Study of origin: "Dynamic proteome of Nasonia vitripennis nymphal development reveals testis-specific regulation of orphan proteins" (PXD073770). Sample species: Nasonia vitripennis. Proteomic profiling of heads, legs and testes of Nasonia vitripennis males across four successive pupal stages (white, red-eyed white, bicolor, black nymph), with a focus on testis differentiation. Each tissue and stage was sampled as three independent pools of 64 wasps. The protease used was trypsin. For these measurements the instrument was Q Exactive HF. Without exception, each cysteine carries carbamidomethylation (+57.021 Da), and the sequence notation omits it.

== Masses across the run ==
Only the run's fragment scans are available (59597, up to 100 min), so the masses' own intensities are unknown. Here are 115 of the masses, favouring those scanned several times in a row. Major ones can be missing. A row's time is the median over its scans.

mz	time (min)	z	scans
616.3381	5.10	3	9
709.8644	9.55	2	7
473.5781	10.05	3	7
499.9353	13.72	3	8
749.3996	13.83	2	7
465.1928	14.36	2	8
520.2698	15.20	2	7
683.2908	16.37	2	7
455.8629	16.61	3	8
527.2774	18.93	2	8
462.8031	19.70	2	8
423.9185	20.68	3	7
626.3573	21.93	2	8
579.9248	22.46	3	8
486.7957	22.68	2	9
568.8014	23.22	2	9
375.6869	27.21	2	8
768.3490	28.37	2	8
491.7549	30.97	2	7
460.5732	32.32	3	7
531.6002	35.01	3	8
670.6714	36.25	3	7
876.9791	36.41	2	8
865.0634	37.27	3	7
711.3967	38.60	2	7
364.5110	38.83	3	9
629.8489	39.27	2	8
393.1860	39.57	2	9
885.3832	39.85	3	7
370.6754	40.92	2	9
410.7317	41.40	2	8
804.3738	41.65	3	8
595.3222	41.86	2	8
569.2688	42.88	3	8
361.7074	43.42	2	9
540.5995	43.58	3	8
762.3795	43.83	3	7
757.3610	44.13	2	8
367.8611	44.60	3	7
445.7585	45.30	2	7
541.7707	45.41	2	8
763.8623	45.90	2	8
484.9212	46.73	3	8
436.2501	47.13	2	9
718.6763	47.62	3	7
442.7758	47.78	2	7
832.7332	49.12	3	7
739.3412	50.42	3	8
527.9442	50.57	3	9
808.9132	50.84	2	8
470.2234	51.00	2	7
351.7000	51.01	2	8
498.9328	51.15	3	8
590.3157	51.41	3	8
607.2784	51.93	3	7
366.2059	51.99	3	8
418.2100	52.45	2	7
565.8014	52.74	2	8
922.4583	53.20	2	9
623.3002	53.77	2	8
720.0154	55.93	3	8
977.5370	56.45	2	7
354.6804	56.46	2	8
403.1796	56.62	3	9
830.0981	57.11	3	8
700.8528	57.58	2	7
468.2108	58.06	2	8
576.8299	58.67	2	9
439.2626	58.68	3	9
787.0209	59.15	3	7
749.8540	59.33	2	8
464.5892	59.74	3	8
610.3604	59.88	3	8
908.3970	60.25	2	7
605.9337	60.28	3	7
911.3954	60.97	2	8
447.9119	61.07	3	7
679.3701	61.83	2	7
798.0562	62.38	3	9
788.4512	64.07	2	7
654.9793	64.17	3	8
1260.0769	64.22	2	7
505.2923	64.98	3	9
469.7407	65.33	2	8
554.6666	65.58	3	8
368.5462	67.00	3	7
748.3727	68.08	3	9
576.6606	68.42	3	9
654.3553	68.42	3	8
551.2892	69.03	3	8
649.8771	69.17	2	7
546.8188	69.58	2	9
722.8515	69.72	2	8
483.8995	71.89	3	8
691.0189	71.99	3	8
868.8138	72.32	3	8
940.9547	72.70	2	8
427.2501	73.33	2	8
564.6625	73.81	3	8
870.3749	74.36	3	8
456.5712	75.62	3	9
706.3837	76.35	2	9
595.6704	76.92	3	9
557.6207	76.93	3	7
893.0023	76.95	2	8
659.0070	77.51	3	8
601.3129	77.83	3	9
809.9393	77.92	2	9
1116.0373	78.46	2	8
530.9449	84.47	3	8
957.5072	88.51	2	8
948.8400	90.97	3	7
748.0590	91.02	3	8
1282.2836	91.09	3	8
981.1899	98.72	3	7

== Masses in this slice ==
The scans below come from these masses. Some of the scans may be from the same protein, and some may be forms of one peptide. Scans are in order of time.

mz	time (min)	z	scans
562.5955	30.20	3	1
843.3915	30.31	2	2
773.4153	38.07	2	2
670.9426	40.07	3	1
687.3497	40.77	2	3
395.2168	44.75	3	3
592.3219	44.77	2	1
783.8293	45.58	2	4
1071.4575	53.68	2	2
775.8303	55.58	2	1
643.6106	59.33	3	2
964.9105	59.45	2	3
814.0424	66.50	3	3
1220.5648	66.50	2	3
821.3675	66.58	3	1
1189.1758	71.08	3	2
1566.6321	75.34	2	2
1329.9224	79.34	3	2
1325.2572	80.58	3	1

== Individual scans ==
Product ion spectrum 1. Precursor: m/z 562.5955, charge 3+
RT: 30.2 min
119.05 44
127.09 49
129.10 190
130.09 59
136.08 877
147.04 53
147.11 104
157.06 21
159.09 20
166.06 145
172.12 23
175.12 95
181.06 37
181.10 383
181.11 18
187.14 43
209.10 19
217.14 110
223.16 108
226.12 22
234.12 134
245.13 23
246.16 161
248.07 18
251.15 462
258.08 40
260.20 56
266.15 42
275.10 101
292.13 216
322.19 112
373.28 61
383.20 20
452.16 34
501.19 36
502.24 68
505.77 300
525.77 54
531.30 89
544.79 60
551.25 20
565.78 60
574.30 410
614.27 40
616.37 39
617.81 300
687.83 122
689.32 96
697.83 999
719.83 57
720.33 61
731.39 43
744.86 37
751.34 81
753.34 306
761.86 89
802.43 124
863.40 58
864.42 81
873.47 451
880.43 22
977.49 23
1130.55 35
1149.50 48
Candidate peptides:
1. YQCSPGLAYDREAR 0.99
From: Chitin-binding type-2 domain-containing protein (A0A7M7QKG8)
Ions assigned: 697.83 is y12²⁺ | 136.08 is Y immonium | 574.30 is y10²⁺ | 753.34 is y13-NH3²⁺ | 617.81 is y11²⁺ | 292.13 is b2 | 246.16 is y2 | 275.10 is b2-NH3 | 689.32 is y12-NH3²⁺ | 175.12 is y1 | 531.30 is y4 | 761.86 is y13²⁺ | 565.78 is y10-NH3²⁺ | 863.40 is y7-NH3 | 525.77 is y9²⁺ | 266.15 is y4²⁺ | 1130.55 is y10-NH3 | 452.16 is b3 | 880.43 is y7 | 248.07 is int CS
Apparently also in the isolation window: LHAADQDILK [z=2] - 147.11 is y1 | 251.15 is b2 | 260.20 is y2 | 322.19 is b3 | 373.28 is y3 | 616.37 is y5 | 751.34 is b7 | 802.43 is y7 | 864.42 is b8 | 873.47 is y8

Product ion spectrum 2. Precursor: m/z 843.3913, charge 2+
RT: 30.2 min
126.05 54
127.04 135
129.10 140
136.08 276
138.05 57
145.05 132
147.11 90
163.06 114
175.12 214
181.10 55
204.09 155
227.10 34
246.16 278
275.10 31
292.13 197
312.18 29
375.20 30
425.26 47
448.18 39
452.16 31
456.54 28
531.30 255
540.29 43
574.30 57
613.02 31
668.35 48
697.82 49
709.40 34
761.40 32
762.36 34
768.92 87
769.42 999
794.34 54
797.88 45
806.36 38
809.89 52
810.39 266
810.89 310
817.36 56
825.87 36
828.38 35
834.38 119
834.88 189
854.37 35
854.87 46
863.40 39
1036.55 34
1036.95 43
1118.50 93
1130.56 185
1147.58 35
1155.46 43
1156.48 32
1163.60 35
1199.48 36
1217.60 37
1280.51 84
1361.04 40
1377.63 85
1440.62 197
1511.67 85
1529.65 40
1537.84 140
Same neutral mass as scan 1, at another charge and at about the same time. Recurring here: scan 1's b2, b3, y1, y2, y4, y10²⁺ and y12²⁺.
Candidate peptides:
1. YQCSPGLAYDREAR 0.99
From: Chitin-binding type-2 domain-containing protein (A0A7M7QKG8)
Ions assigned: 246.16 is y2 | 136.08 is Y immonium | 531.30 is y4 | 175.12 is y1 | 292.13 is b2 | 1440.62 is b12 | 834.88 is prec-NH3²⁺ | 1130.56 is y10-NH3 | 834.38 is prec-H2O²⁺ | 1511.67 is b13 | 1377.63 is y12-NH3 | 574.30 is y10²⁺ | 697.82 is y12²⁺ | 1155.46 is b10 | 863.40 is y7-NH3 | 806.36 is b7 | 1217.60 is y11-NH3 | 1147.58 is y10 | 452.16 is b3 | 275.10 is b2-NH3 | 375.20 is y3

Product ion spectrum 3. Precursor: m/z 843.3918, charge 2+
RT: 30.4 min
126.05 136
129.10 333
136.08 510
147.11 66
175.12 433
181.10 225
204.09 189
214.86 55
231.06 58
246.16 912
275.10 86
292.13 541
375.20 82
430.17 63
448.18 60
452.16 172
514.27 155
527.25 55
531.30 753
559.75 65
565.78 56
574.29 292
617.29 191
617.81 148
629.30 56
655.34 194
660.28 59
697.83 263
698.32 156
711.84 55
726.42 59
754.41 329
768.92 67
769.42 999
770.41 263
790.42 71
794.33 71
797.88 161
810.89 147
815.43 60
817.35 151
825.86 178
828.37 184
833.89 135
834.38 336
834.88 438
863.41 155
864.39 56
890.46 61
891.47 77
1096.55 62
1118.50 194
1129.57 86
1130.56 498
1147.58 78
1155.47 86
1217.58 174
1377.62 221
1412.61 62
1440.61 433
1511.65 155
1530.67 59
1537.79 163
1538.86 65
The same precursor as scan 2 and at about the same time. Recurring here: scan 2's b13, y1, y2, y3, y4, y10, y10²⁺ and y12²⁺.
Candidate peptides:
1. YQCSPGLAYDREAR 0.99
From: Chitin-binding type-2 domain-containing protein (A0A7M7QKG8)
Ions assigned: 246.16 is y2 | 531.30 is y4 | 292.13 is b2 | 136.08 is Y immonium | 1130.56 is y10-NH3 | 834.88 is prec-NH3²⁺ | 175.12 is y1 | 1440.61 is b12 | 834.38 is prec-H2O²⁺ | 574.29 is y10²⁺ | 697.83 is y12²⁺ | 1377.62 is y12-NH3 | 617.29 is int PGLAYD | 1217.58 is y11-NH3 | 452.16 is b3 | 863.41 is y7-NH3 | 1511.65 is b13 | 514.27 is y4-NH3 | 617.81 is y11²⁺ | 1129.57 is y10-H2O | 1155.47 is b10 | 275.10 is b2-NH3 | 375.20 is y3 | 1147.58 is y10 | 565.78 is y10-NH3²⁺ | 629.30 is y5-NH3

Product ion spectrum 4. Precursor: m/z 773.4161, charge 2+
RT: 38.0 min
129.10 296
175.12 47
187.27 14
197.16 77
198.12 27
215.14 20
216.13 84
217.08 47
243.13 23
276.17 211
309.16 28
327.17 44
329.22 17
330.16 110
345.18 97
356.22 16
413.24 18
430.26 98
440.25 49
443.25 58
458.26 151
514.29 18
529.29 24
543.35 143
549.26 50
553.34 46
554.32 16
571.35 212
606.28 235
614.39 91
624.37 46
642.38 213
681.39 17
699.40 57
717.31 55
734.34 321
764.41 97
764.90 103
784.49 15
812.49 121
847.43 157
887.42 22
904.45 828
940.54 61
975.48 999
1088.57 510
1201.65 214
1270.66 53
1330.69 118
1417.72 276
Candidate peptides:
1. KSELLAGIQGSGETR 0.99
From: Chitin-binding type-2 domain-containing protein (A0A7M7QKG8)
Ions assigned: 975.48 is y10 | 904.45 is y9 | 1088.57 is y11 | 734.34 is y7 | 1417.72 is y14 | 606.28 is y6 | 1201.65 is y12 | 642.38 is b6 | 571.35 is b5 | 276.17 is y2 | 847.43 is y8 | 458.26 is b4 | 543.35 is a5 | 812.49 is b8 | 1330.69 is y13 | 330.16 is int SEL | 764.90 is prec-NH3²⁺ | 430.26 is a4 | 764.41 is prec-H2O²⁺ | 345.18 is b3 | 614.39 is a6 | 216.13 is b2 | 940.54 is b9 | 443.25 is int SELL | 699.40 is b7 | 717.31 is y7-NH3 | 1270.66 is b13 | 549.26 is y5 | 440.25 is b4-H2O | 217.08 is int SE | 175.12 is y1 | 624.37 is b6-H2O | 553.34 is b5-H2O | 327.17 is b3-H2O | 198.12 is b2-H2O | 243.13 is int EL | 887.42 is y9-NH3 | 215.14 is int EL-CO | 681.39 is b7-H2O | 554.32 is b5-NH3 | 356.22 is int ELL | 784.49 is a8

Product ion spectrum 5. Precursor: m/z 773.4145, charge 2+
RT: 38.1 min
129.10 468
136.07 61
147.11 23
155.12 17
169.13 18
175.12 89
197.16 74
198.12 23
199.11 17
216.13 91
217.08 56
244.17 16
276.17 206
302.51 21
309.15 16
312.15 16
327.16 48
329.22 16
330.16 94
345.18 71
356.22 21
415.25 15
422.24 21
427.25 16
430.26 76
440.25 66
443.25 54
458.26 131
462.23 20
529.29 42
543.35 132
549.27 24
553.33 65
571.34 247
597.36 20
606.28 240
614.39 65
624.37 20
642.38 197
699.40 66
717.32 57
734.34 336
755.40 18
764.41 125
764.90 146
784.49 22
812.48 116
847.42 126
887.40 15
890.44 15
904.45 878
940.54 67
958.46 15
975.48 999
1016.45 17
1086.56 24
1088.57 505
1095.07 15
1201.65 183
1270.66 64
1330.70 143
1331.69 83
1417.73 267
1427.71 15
The same precursor as scan 4 and at about the same time. The peaks in common include scan 4's y7, y8, y9, y10, y11, y12, y13 and y14.
Candidate peptides:
1. KSELLAGIQGSGETR 0.99
From: Chitin-binding type-2 domain-containing protein (A0A7M7QKG8)
Ions assigned: 975.48 is y10 | 904.45 is y9 | 1088.57 is y11 | 734.34 is y7 | 1417.73 is y14 | 571.34 is b5 | 606.28 is y6 | 276.17 is y2 | 642.38 is b6 | 1201.65 is y12 | 764.90 is prec-NH3²⁺ | 1330.70 is y13 | 543.35 is a5 | 458.26 is b4 | 847.42 is y8 | 764.41 is prec-H2O²⁺ | 812.48 is b8 | 330.16 is int SEL | 216.13 is b2 | 175.12 is y1 | 430.26 is a4 | 345.18 is b3 | 940.54 is b9 | 440.25 is b4-H2O | 699.40 is b7 | 614.39 is a6 | 553.33 is b5-H2O | 1270.66 is b13 | 717.32 is y7-NH3 | 217.08 is int SE | 443.25 is int SELL | 327.16 is b3-H2O | 549.27 is y5 | 198.12 is b2-H2O | 784.49 is a8 | 356.22 is int ELL | 462.23 is y4 | 624.37 is b6-H2O | 199.11 is b2-NH3 | 312.15 is int SEL-H2O | 427.25 is int ELLA | 958.46 is y10-NH3

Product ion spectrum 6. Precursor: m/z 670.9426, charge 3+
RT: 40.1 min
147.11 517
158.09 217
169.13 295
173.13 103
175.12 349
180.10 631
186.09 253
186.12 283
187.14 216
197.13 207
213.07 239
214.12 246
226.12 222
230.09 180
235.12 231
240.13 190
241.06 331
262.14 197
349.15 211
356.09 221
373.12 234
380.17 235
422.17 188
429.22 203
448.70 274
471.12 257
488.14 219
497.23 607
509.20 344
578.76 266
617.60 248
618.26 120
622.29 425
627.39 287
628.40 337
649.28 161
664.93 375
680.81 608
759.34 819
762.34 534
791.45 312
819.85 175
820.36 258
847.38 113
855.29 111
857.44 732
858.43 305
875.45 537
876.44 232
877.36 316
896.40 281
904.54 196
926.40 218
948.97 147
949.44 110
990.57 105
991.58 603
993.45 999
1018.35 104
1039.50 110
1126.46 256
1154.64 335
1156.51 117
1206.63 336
Candidate peptides:
1. CPDDYGFYPHHLSCDK 0.99
From: Chitin-binding type-2 domain-containing protein (A0A7M7QKG8)
Ions assigned: 993.45 is y8 | 759.34 is y6 | 680.81 is y11²⁺ | 497.23 is y8²⁺ | 762.34 is y12²⁺ | 147.11 is y1 | 622.29 is y5 | 664.93 is prec-H2O³⁺ | 509.20 is y4 | 877.36 is y14²⁺ | 896.40 is y7 | 448.70 is y7²⁺ | 578.76 is y9²⁺ | 617.60 is y15³⁺ | 380.17 is y6²⁺ | 373.12 is b3 | 235.12 is int PH | 488.14 is b4 | 262.14 is y2 | 422.17 is y3 | 230.09 is a2 | 819.85 is y13²⁺ | 1156.51 is y9 | 855.29 is b7 | 1018.35 is b8

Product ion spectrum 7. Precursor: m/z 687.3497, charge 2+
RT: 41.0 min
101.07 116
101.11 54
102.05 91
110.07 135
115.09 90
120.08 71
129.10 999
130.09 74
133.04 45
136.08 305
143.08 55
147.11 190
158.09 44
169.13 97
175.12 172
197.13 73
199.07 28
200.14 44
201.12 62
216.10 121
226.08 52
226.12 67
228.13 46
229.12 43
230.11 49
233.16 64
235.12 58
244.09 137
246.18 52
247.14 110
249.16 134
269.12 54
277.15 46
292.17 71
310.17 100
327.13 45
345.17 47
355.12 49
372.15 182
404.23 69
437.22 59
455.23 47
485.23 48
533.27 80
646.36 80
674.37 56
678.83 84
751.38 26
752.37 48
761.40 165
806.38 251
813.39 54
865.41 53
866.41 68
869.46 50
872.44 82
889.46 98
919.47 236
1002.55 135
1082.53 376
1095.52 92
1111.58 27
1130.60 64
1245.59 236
Candidate peptides:
1. KYYICIEGTAR 0.99
From: Chitin-binding type-2 domain-containing protein (A0A7M7QKG8)
Ions assigned: 1082.53 is y9 | 136.08 is Y immonium | 806.38 is y7 | 1245.59 is y10 | 919.47 is y8 | 175.12 is y1 | 102.05 is E immonium | 678.83 is prec-NH3²⁺ | 533.27 is y5 | 646.36 is y6 | 292.17 is b2 | 404.23 is y4 | 437.22 is b3-H2O | 101.11 is a1 | 230.11 is int GTA | 455.23 is b3 | 133.04 is C(cam) immonium | 158.09 is y1-NH3
Apparently also in the isolation window: NEQLQSGLEEVK [z=2] - 147.11 is y1 | 244.09 is b2 | 246.18 is y2 | 372.15 is b3 | 485.23 is b4 | 674.37 is y6 | 761.40 is y7 | 889.46 is y8

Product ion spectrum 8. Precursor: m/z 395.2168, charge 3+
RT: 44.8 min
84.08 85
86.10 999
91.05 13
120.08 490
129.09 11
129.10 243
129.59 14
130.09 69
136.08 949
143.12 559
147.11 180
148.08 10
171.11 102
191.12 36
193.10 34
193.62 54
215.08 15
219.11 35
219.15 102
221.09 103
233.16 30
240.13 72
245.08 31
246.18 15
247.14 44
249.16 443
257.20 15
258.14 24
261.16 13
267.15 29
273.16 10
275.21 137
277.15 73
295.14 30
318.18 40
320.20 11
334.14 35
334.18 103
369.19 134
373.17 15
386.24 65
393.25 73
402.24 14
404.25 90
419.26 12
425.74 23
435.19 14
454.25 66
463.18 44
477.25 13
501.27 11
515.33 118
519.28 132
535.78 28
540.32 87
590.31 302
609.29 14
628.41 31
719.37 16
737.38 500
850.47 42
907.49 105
Candidate peptides:
1. LYGIFADEKK 0.99
From: Chitin-binding type-2 domain-containing protein (A0A7M7QKG8)
Ions assigned: 86.10 is L/I immonium | 136.08 is Y immonium | 143.12 is int GI-CO | 737.38 is y6 | 120.08 is F immonium | 249.16 is a2 | 590.31 is y5 | 129.10 is y1-H2O | 147.11 is y1 | 275.21 is y2 | 369.19 is y6²⁺ | 519.28 is y4 | 907.49 is y8 | 334.18 is b3 | 221.09 is int YG | 171.11 is int GI | 404.25 is y3 | 84.08 is K-NH3 immonium | 277.15 is b2 | 240.13 is int EK-H2O | 130.09 is y1-NH3 | 454.25 is y8²⁺ | 386.24 is y3-H2O | 193.62 is y3-H2O²⁺ | 463.18 is int FADE | 850.47 is y7 | 318.18 is int GIF | 191.12 is int FA-CO | 219.11 is int FA | 334.14 is int FAD | 193.10 is int YG-CO | 245.08 is int DE | 233.16 is int IF-CO | 535.78 is y9²⁺ | 258.14 is int EK | 425.74 is y7²⁺ | 719.37 is y6-H2O | 257.20 is y2-H2O | 373.17 is int DEK | 129.59 is y2-NH3²⁺ | 261.16 is int IF | 501.27 is y4-H2O

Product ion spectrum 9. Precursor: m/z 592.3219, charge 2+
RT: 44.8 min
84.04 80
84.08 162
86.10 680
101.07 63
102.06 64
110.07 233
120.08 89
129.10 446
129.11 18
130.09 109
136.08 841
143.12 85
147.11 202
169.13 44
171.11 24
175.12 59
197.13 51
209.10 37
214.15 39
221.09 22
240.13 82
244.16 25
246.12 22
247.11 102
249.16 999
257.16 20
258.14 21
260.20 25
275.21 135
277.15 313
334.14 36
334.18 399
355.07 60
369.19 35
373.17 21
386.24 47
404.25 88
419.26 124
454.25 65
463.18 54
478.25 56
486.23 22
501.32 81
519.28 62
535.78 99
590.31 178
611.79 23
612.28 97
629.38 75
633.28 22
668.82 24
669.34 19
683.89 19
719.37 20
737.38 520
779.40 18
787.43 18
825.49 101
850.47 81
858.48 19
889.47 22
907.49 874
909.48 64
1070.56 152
The same neutral mass as scan 8, at another charge and at about the same time. Recurring here: scan 8's y3, y4, y5, y6, y6²⁺, y8, y8²⁺ and y9²⁺.
Candidate peptides:
1. LYGIFADEKK 0.99
From: Chitin-binding type-2 domain-containing protein (A0A7M7QKG8)
Ions assigned: 249.16 is a2 | 907.49 is y8 | 136.08 is Y immonium | 86.10 is L/I immonium | 737.38 is y6 | 129.10 is y1-H2O | 334.18 is b3 | 277.15 is b2 | 147.11 is y1 | 590.31 is y5 | 84.08 is K-NH3 immonium | 1070.56 is y9 | 275.21 is y2 | 130.09 is y1-NH3 | 535.78 is y9²⁺ | 120.08 is F immonium | 404.25 is y3 | 143.12 is int GI-CO | 240.13 is int EK-H2O | 84.04 is E-H2O immonium | 454.25 is y8²⁺ | 102.06 is E immonium | 519.28 is y4 | 463.18 is int FADE | 386.24 is y3-H2O | 334.14 is int FAD | 369.19 is y6²⁺ | 171.11 is int GI | 889.47 is y8-H2O | 221.09 is int YG | 373.17 is int DEK | 258.14 is int EK | 719.37 is y6-H2O

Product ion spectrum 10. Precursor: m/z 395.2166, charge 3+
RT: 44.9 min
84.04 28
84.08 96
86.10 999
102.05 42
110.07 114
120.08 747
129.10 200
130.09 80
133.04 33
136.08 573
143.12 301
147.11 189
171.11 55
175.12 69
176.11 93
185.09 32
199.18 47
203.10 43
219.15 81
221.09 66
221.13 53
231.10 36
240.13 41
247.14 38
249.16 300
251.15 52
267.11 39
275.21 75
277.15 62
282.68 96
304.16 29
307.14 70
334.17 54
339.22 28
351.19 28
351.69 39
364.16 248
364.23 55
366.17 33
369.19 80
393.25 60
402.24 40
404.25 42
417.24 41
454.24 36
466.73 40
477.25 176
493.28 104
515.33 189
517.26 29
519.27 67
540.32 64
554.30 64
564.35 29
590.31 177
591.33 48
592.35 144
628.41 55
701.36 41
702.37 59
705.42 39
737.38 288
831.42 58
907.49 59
Same precursor as scan 8 and at about the same time. The peaks in common include scan 8's y2, y3, y4, y5, y6, y6²⁺, y8 and y8²⁺.
Candidate peptides:
1. LYGIFADEKK 0.99
From: Chitin-binding type-2 domain-containing protein (A0A7M7QKG8)
Ions assigned: 86.10 is L/I immonium | 120.08 is F immonium | 136.08 is Y immonium | 143.12 is int GI-CO | 249.16 is a2 | 737.38 is y6 | 129.10 is y1-H2O | 147.11 is y1 | 590.31 is y5 | 84.08 is K-NH3 immonium | 130.09 is y1-NH3 | 369.19 is y6²⁺ | 275.21 is y2 | 519.27 is y4 | 221.09 is int YG | 277.15 is b2 | 907.49 is y8 | 171.11 is int GI | 334.17 is b3 | 102.05 is E immonium | 404.25 is y3 | 454.24 is y8²⁺ | 84.04 is E-H2O immonium

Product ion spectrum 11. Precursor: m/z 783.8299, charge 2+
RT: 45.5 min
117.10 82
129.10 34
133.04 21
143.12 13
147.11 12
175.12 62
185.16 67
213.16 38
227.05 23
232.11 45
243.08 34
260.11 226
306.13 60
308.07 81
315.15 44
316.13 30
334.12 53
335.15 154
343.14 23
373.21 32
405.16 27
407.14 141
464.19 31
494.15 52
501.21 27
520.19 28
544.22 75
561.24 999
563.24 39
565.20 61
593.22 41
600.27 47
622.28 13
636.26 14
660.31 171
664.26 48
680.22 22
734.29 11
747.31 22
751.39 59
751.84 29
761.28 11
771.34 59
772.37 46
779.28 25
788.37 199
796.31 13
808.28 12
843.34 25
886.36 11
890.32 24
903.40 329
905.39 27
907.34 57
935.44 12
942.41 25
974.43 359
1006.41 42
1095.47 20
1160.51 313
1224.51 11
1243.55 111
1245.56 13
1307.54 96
Candidate peptides:
1. VCM[+15.9949]WADQVPECR 0.99
From: Chitin-binding type-2 domain-containing protein (A0A7M7QKG8)
Ions assigned: 561.24 is y4 | 974.43 is y8 | 903.40 is y7 | 1160.51 is y9 | 260.11 is b2 | 788.37 is y6 | 660.31 is y5 | 335.15 is y2 | 407.14 is b3 | 1243.55 is y10-CH4SO | 1307.54 is y10 | 308.07 is int CM[+15.9949] | 544.22 is y4-NH3 | 175.12 is y1 | 306.13 is int M[+15.9949]W-CO | 771.34 is y6-NH3 | 907.34 is b7 | 334.12 is int M[+15.9949]W | 494.15 is int CM[+15.9949]W | 664.26 is b5 | 232.11 is a2 | 1006.41 is b8 | 593.22 is b4 | 464.19 is y3 | 520.19 is int M[+15.9949]WAD | 405.16 is int M[+15.9949]WA | 843.34 is b7-CH4SO | 779.28 is b6 | 942.41 is b8-CH4SO | 890.32 is b7-NH3 | 343.14 is b3-CH4SO | 133.04 is C(cam) immonium | 636.26 is a5 | 734.29 is y11²⁺ | 886.36 is y7-NH3

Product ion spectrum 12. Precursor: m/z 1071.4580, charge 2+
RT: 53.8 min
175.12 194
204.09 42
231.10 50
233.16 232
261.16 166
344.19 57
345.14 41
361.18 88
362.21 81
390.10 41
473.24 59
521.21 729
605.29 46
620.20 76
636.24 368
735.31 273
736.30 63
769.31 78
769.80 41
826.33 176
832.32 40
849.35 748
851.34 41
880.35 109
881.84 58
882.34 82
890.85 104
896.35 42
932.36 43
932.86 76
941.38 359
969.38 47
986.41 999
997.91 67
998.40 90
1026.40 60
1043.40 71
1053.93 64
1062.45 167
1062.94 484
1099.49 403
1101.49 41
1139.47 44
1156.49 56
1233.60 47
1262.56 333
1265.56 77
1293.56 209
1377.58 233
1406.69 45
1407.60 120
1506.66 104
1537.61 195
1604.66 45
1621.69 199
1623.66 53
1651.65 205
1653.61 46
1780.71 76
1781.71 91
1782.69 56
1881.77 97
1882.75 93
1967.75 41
Candidate peptides:
1. FLTENCDYLHNVDCGER 0.99
From: Chitin-binding type-2 domain-containing protein (A0A7M7QKG8)
Ions assigned: 986.41 is y8 | 849.35 is y7 | 521.21 is y4 | 1062.94 is prec-NH3²⁺ | 1099.49 is y9 | 636.24 is y5 | 941.38 is y15²⁺ | 1262.56 is y10 | 735.31 is y6 | 1377.58 is y11 | 233.16 is a2 | 1293.56 is b10 | 1651.65 is y13 | 1621.69 is b13 | 1537.61 is y12 | 175.12 is y1 | 826.33 is y13²⁺ | 1062.45 is prec-H2O²⁺ | 261.16 is b2 | 1407.60 is b11 | 880.35 is b7 | 890.85 is y14²⁺ | 1506.66 is b12 | 1781.71 is b14 | 998.40 is y16²⁺ iso1 | 361.18 is y3 | 882.34 is y14-H2O²⁺ iso1 | 362.21 is b3 | 769.31 is y12²⁺ | 1265.56 is a10 | 932.86 is y15-NH3²⁺ | 1780.71 is y14 | 1043.40 is b8 | 997.91 is y16²⁺ | 473.24 is b4-H2O | 881.84 is y14-H2O²⁺ | 344.19 is b3-H2O | 1156.49 is b9 | 231.10 is int TE | 969.38 is y8-NH3 | 605.29 is b5 | 1604.66 is b13-NH3 | 1139.47 is b9-NH3 | 932.36 is y15-H2O²⁺ | 345.14 is int TEN | 832.32 is y7-NH3

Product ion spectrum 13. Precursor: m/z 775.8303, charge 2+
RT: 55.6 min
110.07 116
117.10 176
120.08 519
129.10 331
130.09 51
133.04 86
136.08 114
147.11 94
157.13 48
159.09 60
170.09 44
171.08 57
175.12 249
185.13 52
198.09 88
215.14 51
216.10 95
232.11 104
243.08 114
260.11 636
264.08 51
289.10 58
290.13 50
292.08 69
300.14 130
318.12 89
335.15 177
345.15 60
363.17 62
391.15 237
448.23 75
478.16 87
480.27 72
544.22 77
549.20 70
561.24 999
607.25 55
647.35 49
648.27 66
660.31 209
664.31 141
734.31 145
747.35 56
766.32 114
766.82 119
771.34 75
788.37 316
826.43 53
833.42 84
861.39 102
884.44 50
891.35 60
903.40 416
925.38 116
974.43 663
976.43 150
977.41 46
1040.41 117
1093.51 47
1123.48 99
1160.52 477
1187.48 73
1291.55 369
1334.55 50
Compared with scan 11, the neutral mass is about 16.00 Da lighter. Shared peaks include scan 11's y1, y2, y4, y5, y6, y7, y8 and y9. Moved by the same mass: scan 11's b3 to 391.15, b5 to 648.27, b7 to 891.35, y10 to 1291.55.
Candidate peptides:
1. VCMWADQVPECR 0.99
From: Chitin-binding type-2 domain-containing protein (A0A7M7QKG8)
Ions assigned: 561.24 is y4 | 974.43 is y8 | 260.11 is b2 | 1160.52 is y9 | 903.40 is y7 | 1291.55 is y10 | 788.37 is y6 | 175.12 is y1 | 391.15 is b3 | 660.31 is y5 | 335.15 is y2 | 232.11 is a2 | 318.12 is y2-NH3 | 478.16 is int CMW | 133.04 is C(cam) immonium | 544.22 is y4-NH3 | 771.34 is y6-NH3 | 292.08 is int CM | 648.27 is b5 | 891.35 is b7 | 159.09 is W immonium | 264.08 is int CM-CO
Apparently also in the isolation window: QSFFDNM[+15.9949]SECIR [z=2] - 216.10 is b2 | 363.17 is b3 | 448.23 is y3 | 664.31 is y5 | 1040.41 is y8 | 1187.48 is y9 | 1334.55 is y10

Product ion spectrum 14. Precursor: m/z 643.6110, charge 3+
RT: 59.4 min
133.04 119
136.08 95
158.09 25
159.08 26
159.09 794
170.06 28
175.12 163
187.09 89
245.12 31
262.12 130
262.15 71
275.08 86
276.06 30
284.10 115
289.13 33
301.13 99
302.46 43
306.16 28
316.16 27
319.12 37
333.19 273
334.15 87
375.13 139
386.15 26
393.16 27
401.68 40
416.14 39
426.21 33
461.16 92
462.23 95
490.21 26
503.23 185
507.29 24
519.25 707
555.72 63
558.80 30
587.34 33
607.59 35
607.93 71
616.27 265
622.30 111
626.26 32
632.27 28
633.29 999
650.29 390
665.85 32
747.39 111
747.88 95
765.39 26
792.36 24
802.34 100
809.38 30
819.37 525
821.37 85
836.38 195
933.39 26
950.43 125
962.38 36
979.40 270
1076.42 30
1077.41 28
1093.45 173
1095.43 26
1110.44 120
Candidate peptides:
1. KCDVFWNCWNGEASR 0.99
From: Chitin-binding type-2 domain-containing protein (A0A7M7QKG8)
Ions assigned: 633.29 is y6 | 159.09 is W immonium | 519.25 is y5 | 819.37 is y7 | 650.29 is b5 | 333.19 is y3 | 979.40 is y8 | 616.27 is y6-NH3 | 836.38 is b6 | 503.23 is b4 | 1093.45 is y9 | 175.12 is y1 | 375.13 is int CDV | 950.43 is b7 | 1110.44 is b8 | 133.04 is C(cam) immonium | 622.30 is a5 | 802.34 is y7-NH3 | 301.13 is int WN | 462.23 is y4 | 461.16 is int WNC | 334.15 is int FW | 275.08 is int NC | 262.15 is y2 | 401.68 is y7-NH3²⁺ | 962.38 is y8-NH3 | 289.13 is b2 | 245.12 is y2-NH3 | 276.06 is int CD | 1076.42 is y9-NH3 | 306.16 is int FW-CO | 316.16 is y3-NH3 | 490.21 is y8²⁺ | 933.39 is b7-NH3 | 159.08 is int AS | 386.15 is b3-H2O | 158.09 is y1-NH3

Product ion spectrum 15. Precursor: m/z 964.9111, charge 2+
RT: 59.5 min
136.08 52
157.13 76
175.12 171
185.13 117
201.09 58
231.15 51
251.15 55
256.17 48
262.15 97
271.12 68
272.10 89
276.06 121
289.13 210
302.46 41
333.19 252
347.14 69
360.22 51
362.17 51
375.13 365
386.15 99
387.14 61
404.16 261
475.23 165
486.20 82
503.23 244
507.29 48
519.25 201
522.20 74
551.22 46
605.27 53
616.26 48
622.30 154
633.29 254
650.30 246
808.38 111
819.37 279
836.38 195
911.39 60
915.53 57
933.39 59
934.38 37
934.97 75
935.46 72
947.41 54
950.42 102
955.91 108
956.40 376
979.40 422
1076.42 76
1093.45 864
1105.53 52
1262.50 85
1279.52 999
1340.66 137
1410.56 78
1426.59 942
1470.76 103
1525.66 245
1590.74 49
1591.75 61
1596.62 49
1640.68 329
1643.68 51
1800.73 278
Same neutral mass as scan 14, at another charge and at about the same time. Recurring here: scan 14's y1, y2, y3, y5, y6, y7, y8 and y9.
Candidate peptides:
1. KCDVFWNCWNGEASR 0.99
From: Chitin-binding type-2 domain-containing protein (A0A7M7QKG8)
Ions assigned: 1279.52 is y10 | 1426.59 is y11 | 1093.45 is y9 | 979.40 is y8 | 956.40 is prec-NH3²⁺ | 375.13 is int CDV | 1640.68 is y13 | 819.37 is y7 | 1800.73 is y14 | 404.16 is b3 | 633.29 is y6 | 333.19 is y3 | 650.30 is b5 | 1525.66 is y12 | 503.23 is b4 | 289.13 is b2 | 519.25 is y5 | 836.38 is b6 | 175.12 is y1 | 475.23 is a4 | 622.30 is a5 | 276.06 is int CD | 808.38 is a6 | 955.91 is prec-H2O²⁺ | 950.42 is b7 | 386.15 is b3-H2O | 262.15 is y2 | 1262.50 is y10-NH3 | 486.20 is b4-NH3 | 1410.56 is b10 | 1076.42 is y9-NH3 | 522.20 is int CDVF | 271.12 is b2-H2O | 933.39 is b7-NH3 | 201.09 is int EA | 362.17 is int DVF | 1596.62 is b12 | 616.26 is y6-NH3

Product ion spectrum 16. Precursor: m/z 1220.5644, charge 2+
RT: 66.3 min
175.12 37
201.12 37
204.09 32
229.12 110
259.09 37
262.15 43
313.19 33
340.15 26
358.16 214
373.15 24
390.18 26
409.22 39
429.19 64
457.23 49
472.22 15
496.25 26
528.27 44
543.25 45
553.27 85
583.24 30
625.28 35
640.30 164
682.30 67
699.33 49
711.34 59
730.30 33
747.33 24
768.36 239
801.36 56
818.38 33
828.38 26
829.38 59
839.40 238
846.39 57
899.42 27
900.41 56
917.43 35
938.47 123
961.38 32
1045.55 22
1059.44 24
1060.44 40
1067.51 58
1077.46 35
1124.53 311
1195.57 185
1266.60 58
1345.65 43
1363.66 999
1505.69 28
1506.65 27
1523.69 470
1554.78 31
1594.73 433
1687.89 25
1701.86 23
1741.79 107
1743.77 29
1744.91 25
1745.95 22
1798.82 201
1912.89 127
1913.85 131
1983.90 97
Candidate peptides:
1. VEEVANGFACPAAGEVAGASGSFSR 0.99
From: Chitin-binding type-2 domain-containing protein (A0A7M7QKG8)
Ions assigned: 1363.66 is y15 | 1523.69 is y16 | 1594.73 is y17 | 1124.53 is y12 | 768.36 is y8 | 839.40 is y9 | 358.16 is b3 | 1798.82 is y19 | 1195.57 is y13 | 640.30 is y6 | 938.47 is y10 | 229.12 is b2 | 1741.79 is y18 | 1983.90 is y21 | 553.27 is y5 | 682.30 is b7-NH3 | 829.38 is b8-NH3 | 711.34 is y7 | 1067.51 is y11 | 1266.60 is y14 | 846.39 is b8 | 900.41 is b9-NH3 | 457.23 is b4 | 699.33 is b7 | 528.27 is b5 | 262.15 is y2 | 1345.65 is y15-H2O | 1060.44 is b10-NH3 | 409.22 is y3 | 259.09 is int EE | 175.12 is y1 | 201.12 is a2 | 625.28 is b6-NH3 | 917.43 is b9 | 1077.46 is b10 | 1505.69 is y16-H2O | 1506.65 is y16-NH3 | 899.42 is b9-H2O | 340.15 is b3-H2O | 828.38 is b8-H2O | 496.25 is y4 | 390.18 is int ANGF | 1059.44 is b10-H2O

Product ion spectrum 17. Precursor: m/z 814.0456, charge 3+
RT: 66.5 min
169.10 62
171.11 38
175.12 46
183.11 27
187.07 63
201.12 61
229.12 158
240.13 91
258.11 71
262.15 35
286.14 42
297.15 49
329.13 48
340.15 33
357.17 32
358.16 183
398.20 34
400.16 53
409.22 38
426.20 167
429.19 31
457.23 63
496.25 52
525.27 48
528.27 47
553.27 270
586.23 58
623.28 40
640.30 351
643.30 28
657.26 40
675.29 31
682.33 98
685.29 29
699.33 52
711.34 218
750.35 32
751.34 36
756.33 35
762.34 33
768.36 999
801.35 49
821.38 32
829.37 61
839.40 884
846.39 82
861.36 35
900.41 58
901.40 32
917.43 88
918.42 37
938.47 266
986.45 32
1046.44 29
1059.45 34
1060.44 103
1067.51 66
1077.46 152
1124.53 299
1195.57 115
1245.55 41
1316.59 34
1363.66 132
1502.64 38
The same neutral mass as scan 16, in a different charge state and at about the same time. Recurring here: that scan's y7, y8, y9, y10, y11, y12, y13 and y15.
Candidate peptides:
1. VEEVANGFACPAAGEVAGASGSFSR 0.99
From: Chitin-binding type-2 domain-containing protein (A0A7M7QKG8)
Ions assigned: 768.36 is y8 | 839.40 is y9 | 640.30 is y6 | 1124.53 is y12 | 553.27 is y5 | 938.47 is y10 | 711.34 is y7 | 358.16 is b3 | 426.20 is int PAAGE | 229.12 is b2 | 1077.46 is b10 | 1363.66 is y15 | 1195.57 is y13 | 1060.44 is b10-NH3 | 682.33 is y15²⁺ | 240.13 is int PAA | 917.43 is b9 | 846.39 is b8 | 258.11 is int AGE | 1067.51 is y11 | 457.23 is b4 | 187.07 is int GE | 169.10 is int PA | 201.12 is a2 | 829.37 is b8-NH3 | 900.41 is b9-NH3 | 400.16 is int ACPA | 496.25 is y4 | 699.33 is b7 | 297.15 is int PAAG | 525.27 is int PAAGEV | 329.13 is int ACP | 528.27 is b5 | 175.12 is y1 | 286.14 is int GEV | 1245.55 is b12 | 623.28 is y6-NH3 | 171.11 is int VA | 409.22 is y3 | 1502.64 is b15 | 751.34 is y8-NH3 | 262.15 is y2 | 1316.59 is b13 | 1059.45 is b10-H2O | 762.34 is y16²⁺ | 340.15 is b3-H2O | 821.38 is y9-H2O | 357.17 is int AGEV | 750.35 is y8-H2O

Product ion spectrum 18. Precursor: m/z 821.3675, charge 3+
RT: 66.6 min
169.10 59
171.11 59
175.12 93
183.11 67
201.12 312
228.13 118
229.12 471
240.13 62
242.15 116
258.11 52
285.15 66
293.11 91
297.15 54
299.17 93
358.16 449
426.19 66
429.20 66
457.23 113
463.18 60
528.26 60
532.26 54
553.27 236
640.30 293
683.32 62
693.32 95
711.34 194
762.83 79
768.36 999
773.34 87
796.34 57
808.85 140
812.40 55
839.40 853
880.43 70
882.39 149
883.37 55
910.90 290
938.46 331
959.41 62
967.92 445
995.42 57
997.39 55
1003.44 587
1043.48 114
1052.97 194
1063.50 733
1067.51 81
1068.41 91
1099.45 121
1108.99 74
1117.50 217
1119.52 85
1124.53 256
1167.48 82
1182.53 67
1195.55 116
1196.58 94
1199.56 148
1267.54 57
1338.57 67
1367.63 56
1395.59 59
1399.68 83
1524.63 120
Candidate peptides: no reliable match

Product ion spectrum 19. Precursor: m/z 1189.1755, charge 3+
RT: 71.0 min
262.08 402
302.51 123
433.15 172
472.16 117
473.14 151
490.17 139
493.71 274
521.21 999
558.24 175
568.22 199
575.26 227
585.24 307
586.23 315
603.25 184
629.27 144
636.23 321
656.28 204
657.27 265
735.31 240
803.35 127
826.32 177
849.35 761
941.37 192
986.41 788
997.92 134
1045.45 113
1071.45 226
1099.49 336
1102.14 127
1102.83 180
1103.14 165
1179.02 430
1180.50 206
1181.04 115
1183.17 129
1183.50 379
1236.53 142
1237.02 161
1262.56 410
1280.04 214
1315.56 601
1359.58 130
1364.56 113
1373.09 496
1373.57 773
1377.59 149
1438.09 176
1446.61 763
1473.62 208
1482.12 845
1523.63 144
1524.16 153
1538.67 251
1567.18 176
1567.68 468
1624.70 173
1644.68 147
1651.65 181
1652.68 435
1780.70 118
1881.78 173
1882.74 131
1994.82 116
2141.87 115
Against scan 12, the neutral mass is about 1423.60 Da heavier. The peaks in common include scan 12's y9, y10, y11, y13, y13²⁺, y14, y15²⁺ and y16²⁺.
Candidate peptides:
1. TCGNGLAFDASDSKFLTENCDYLHNVDCGER 0.99
From: Chitin-binding type-2 domain-containing protein (A0A7M7QKG8)
Ions assigned: 521.21 is y4 | 1482.12 is y25²⁺ | 986.41 is y8 | 1446.61 is y24²⁺ | 849.35 is y7 | 1315.56 is y22²⁺ | 1373.09 is y23²⁺ | 1567.68 is y27²⁺ iso1 | 1179.02 is y19²⁺ | 1262.56 is y10 | 262.08 is b2 | 1183.50 is prec-NH3³⁺ | 1099.49 is y9 | 636.23 is y5 | 586.23 is b6-NH3 | 585.24 is b6-H2O | 493.71 is y8²⁺ | 657.27 is b7-NH3 | 1538.67 is y26²⁺ | 735.31 is y6 | 575.26 is a6 | 1071.45 is y17²⁺ | 1280.04 is y21²⁺ | 1473.62 is y25-NH3²⁺ | 656.28 is b7-H2O | 941.37 is y15²⁺ | 603.25 is b6 | 1651.65 is y13 | 826.32 is y13²⁺ | 1438.09 is y24-NH3²⁺ | 1567.18 is y27²⁺ | 433.15 is b4 | 473.14 is b5-NH3 | 1377.59 is y11 | 1236.53 is y20²⁺ | 490.17 is b5 | 997.92 is y16²⁺ | 1359.58 is y11-H2O | 1183.17 is prec-H2O³⁺ | 803.35 is b8-H2O | 1780.70 is y14 | 472.16 is b5-H2O | 1994.82 is y16 | 2141.87 is y17 | 1364.56 is y23-NH3²⁺

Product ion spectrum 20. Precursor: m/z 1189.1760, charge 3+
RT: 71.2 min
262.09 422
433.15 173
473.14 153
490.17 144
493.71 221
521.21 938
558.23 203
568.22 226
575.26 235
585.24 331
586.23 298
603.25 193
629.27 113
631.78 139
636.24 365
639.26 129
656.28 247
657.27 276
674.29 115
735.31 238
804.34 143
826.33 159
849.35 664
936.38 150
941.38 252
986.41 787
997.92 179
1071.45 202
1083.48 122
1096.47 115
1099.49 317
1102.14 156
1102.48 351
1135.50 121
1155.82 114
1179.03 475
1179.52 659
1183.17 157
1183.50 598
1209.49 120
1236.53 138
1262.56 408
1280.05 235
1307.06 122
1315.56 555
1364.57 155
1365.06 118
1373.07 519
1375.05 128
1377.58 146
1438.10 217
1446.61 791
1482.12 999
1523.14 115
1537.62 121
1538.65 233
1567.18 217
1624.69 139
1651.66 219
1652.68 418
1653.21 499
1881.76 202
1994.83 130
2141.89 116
The same precursor as scan 19 and at about the same time. Recurring here: that scan's y19²⁺, y20²⁺, y21²⁺, y22²⁺, y23²⁺, y24²⁺, y25²⁺ and y27²⁺.
Candidate peptides:
1. TCGNGLAFDASDSKFLTENCDYLHNVDCGER 0.99
From: Chitin-binding type-2 domain-containing protein (A0A7M7QKG8)
Ions assigned: 1482.12 is y25²⁺ | 521.21 is y4 | 1446.61 is y24²⁺ | 986.41 is y8 | 849.35 is y7 | 1183.50 is prec-NH3³⁺ | 1315.56 is y22²⁺ | 1373.07 is y23²⁺ | 1179.03 is y19²⁺ | 262.09 is b2 | 1262.56 is y10 | 636.24 is y5 | 1102.48 is y29³⁺ iso1 | 585.24 is b6-H2O | 1099.49 is y9 | 586.23 is b6-NH3 | 657.27 is b7-NH3 | 941.38 is y15²⁺ | 656.28 is b7-H2O | 735.31 is y6 | 575.26 is a6 | 1280.05 is y21²⁺ | 493.71 is y8²⁺ | 1651.66 is y13 | 1438.10 is y24-NH3²⁺ | 1567.18 is y27²⁺ | 1071.45 is y17²⁺ | 1881.76 is y15 | 603.25 is b6 | 997.92 is y16²⁺ | 433.15 is b4 | 826.33 is y13²⁺ | 1183.17 is prec-H2O³⁺ | 1102.14 is y29³⁺ | 1364.57 is y23-NH3²⁺ | 473.14 is b5-NH3 | 936.38 is b9 | 1377.58 is y11 | 490.17 is b5 | 804.34 is b8-NH3 | 631.78 is y10²⁺ | 1236.53 is y20²⁺ | 1994.83 is y16 | 1307.06 is y22-NH3²⁺ | 1135.50 is y18²⁺ | 1537.62 is y12 | 1209.49 is b12 | 2141.89 is y17 | 674.29 is b7 | 1523.14 is b27²⁺

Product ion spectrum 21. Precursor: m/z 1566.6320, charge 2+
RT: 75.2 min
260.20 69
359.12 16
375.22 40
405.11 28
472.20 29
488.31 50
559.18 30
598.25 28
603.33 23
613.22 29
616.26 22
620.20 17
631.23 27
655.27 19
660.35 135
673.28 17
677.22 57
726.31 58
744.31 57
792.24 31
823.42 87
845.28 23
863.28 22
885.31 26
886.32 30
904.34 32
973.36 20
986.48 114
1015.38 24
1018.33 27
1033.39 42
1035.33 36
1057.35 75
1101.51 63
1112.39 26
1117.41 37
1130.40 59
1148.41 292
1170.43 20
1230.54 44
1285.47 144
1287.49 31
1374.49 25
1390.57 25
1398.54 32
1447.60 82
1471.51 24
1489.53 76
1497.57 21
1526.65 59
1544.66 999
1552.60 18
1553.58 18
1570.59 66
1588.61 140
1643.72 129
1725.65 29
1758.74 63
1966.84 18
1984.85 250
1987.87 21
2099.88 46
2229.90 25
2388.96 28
Candidate peptides:
1. IGDADGSGACEDPEDVPGCEDYYGDLDLK 0.99
From: Chitin-binding type-2 domain-containing protein (A0A7M7QKG8)
Ions assigned: 1544.66 is y13 | 1148.41 is b12 | 1984.85 is y17 | 1588.61 is b16 | 660.35 is y6 | 1643.72 is y14 | 986.48 is y8 | 823.42 is y7 | 1447.60 is y12 | 1489.53 is b15 | 260.20 is y2 | 1570.59 is b16-H2O | 1758.74 is y15 | 1101.51 is y9 | 1130.40 is b12-H2O | 1526.65 is y13-H2O | 726.31 is b9-H2O | 744.31 is b9 | 488.31 is y4 | 2099.88 is y18 | 1230.54 is y10 | 1033.39 is b11 | 375.22 is y3 | 904.34 is b10 | 559.18 is int PGCED | 472.20 is b5 | 2388.96 is y20 | 405.11 is int CED | 598.25 is b7-H2O | 1390.57 is y11 | 1015.38 is b11-H2O | 603.33 is y5 | 616.26 is b7 | 655.27 is b8-H2O | 1966.84 is y17-H2O | 673.28 is b8 | 359.12 is int GDAD

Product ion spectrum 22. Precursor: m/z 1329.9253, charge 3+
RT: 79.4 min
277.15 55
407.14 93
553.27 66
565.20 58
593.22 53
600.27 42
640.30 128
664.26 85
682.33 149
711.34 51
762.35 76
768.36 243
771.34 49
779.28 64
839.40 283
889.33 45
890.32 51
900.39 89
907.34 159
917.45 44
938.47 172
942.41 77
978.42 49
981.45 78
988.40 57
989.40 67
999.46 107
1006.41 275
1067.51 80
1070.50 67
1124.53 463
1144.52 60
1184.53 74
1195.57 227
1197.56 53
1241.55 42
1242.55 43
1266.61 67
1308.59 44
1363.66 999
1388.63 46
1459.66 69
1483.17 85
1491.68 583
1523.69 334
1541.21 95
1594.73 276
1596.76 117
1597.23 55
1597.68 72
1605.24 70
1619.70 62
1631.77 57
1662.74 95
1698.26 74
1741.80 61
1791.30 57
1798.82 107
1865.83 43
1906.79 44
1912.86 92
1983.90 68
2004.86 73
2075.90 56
Relative to scan 11, this peptide measures about 2421.11 Da heavier. Recurring here: that scan's b3, b4, b5, b6, b7 and b8.
Candidate peptides:
1. VCM[+15.9949]WADQVPECRVEEVANGFACPAAGEVAGASGSFSR 0.99
From: Chitin-binding type-2 domain-containing protein (A0A7M7QKG8)
Ions assigned: 1363.66 is y15 | 1491.68 is y29²⁺ | 1124.53 is y12 | 1523.69 is y16 | 839.40 is y9 | 1594.73 is y17 | 1006.41 is b8 | 768.36 is y8 | 1195.57 is y13 | 938.47 is y10 | 907.34 is b7 | 682.33 is y15²⁺ | 640.30 is y6 | 1798.82 is y19 | 1662.74 is y32²⁺ | 1541.21 is y30²⁺ | 407.14 is b3 | 1912.86 is y20 | 664.26 is b5 | 1483.17 is y29-NH3²⁺ | 1067.51 is y11 | 942.41 is b8-CH4SO | 762.35 is y16²⁺ | 1698.26 is y33²⁺ | 2004.86 is b16 | 1605.24 is y31²⁺ | 1983.90 is y21 | 989.40 is b8-H2O iso1 | 1266.61 is y14 | 553.27 is y5 | 779.28 is b6 | 1741.80 is y18 | 988.40 is b8-H2O | 1791.30 is y34²⁺ | 2075.90 is b17 | 593.22 is b4 | 711.34 is y7 | 890.32 is b7-NH3 | 771.34 is int PECRVE | 978.42 is a8 | 889.33 is b7-H2O | 1308.59 is prec-CH4SO³⁺

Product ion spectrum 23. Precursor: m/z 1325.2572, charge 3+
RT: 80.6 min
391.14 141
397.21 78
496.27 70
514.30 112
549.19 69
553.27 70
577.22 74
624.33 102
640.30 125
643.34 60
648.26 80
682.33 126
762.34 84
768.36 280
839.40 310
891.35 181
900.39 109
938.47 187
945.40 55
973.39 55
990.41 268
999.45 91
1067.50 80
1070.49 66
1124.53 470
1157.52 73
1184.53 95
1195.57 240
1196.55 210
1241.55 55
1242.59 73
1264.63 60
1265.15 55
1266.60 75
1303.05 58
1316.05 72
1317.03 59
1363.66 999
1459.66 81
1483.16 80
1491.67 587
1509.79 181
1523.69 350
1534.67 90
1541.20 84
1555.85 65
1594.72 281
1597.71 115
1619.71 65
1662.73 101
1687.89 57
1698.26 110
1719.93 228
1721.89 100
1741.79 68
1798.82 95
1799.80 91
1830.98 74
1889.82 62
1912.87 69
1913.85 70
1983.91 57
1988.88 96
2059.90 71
Candidate peptides:
1. VCMWADQVPECRVEEVANGFACPAAGEVAGASGSFSR as its M+2 isotope 0.99
From: Chitin-binding type-2 domain-containing protein (A0A7M7QKG8)
Ions assigned: 1363.66 is y15 | 1491.67 is y29²⁺ | 1124.53 is y12 | 1523.69 is y16 | 839.40 is y9 | 1594.72 is y17 | 768.36 is y8 | 990.41 is b8 | 1195.57 is y13 | 938.47 is y10 | 891.35 is b7 | 391.14 is b3 | 682.33 is y15²⁺ | 640.30 is y6 | 1698.26 is y33²⁺ | 1662.73 is y32²⁺ | 1798.82 is y19 | 1541.20 is y30²⁺ | 762.34 is y16²⁺ | 1483.16 is y29-NH3²⁺ | 648.26 is b5 | 1067.50 is y11 | 1266.60 is y14 | 577.22 is b4 | 2059.90 is b17 | 553.27 is y5 | 1912.87 is y20 | 549.19 is int CMWA | 1741.79 is y18 | 945.40 is b15²⁺ | 973.39 is b8-NH3

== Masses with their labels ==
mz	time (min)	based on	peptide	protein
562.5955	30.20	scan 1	YQCSPGLAYDREAR	Chitin-binding type-2 domain-containing protein (A0A7M7QKG8)
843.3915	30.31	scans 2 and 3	YQCSPGLAYDREAR	Chitin-binding type-2 domain-containing protein (A0A7M7QKG8)
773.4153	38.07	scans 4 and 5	KSELLAGIQGSGETR	Chitin-binding type-2 domain-containing protein (A0A7M7QKG8)
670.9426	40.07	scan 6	CPDDYGFYPHHLSCDK	Chitin-binding type-2 domain-containing protein (A0A7M7QKG8)
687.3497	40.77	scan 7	KYYICIEGTAR	Chitin-binding type-2 domain-containing protein (A0A7M7QKG8)
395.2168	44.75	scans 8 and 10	LYGIFADEKK	Chitin-binding type-2 domain-containing protein (A0A7M7QKG8)
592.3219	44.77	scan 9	LYGIFADEKK	Chitin-binding type-2 domain-containing protein (A0A7M7QKG8)
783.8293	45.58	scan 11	VCM[+15.9949]WADQVPECR	Chitin-binding type-2 domain-containing protein (A0A7M7QKG8)
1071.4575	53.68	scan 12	FLTENCDYLHNVDCGER	Chitin-binding type-2 domain-containing protein (A0A7M7QKG8)
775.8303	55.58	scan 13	VCMWADQVPECR	Chitin-binding type-2 domain-containing protein (A0A7M7QKG8)
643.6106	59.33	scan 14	KCDVFWNCWNGEASR	Chitin-binding type-2 domain-containing protein (A0A7M7QKG8)
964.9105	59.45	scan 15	KCDVFWNCWNGEASR	Chitin-binding type-2 domain-containing protein (A0A7M7QKG8)
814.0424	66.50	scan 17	VEEVANGFACPAAGEVAGASGSFSR	Chitin-binding type-2 domain-containing protein (A0A7M7QKG8)
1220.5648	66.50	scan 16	VEEVANGFACPAAGEVAGASGSFSR	Chitin-binding type-2 domain-containing protein (A0A7M7QKG8)
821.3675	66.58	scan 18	unassigned	-
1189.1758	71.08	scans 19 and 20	TCGNGLAFDASDSKFLTENCDYLHNVDCGER	Chitin-binding type-2 domain-containing protein (A0A7M7QKG8)
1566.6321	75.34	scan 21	IGDADGSGACEDPEDVPGCEDYYGDLDLK	Chitin-binding type-2 domain-containing protein (A0A7M7QKG8)
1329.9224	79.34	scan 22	VCM[+15.9949]WADQVPECRVEEVANGFACPAAGEVAGASGSFSR	Chitin-binding type-2 domain-containing protein (A0A7M7QKG8)
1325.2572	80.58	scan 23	VCMWADQVPECRVEEVANGFACPAAGEVAGASGSFSR as its M+2 isotope	Chitin-binding type-2 domain-containing protein (A0A7M7QKG8)

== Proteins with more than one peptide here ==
- Scans 1, 2, 3, 4, 5, 6, 7, 8, 9, 10, 11, 12, 13, 14, 15, 16, 17, 19, 20, 21, 22 and 23: 12 peptides of Chitin-binding type-2 domain-containing protein (A0A7M7QKG8). These scans cover residues 32-47, 60-90, 105-179, 188-198, 210-238 and 242-256 of its 278 residues.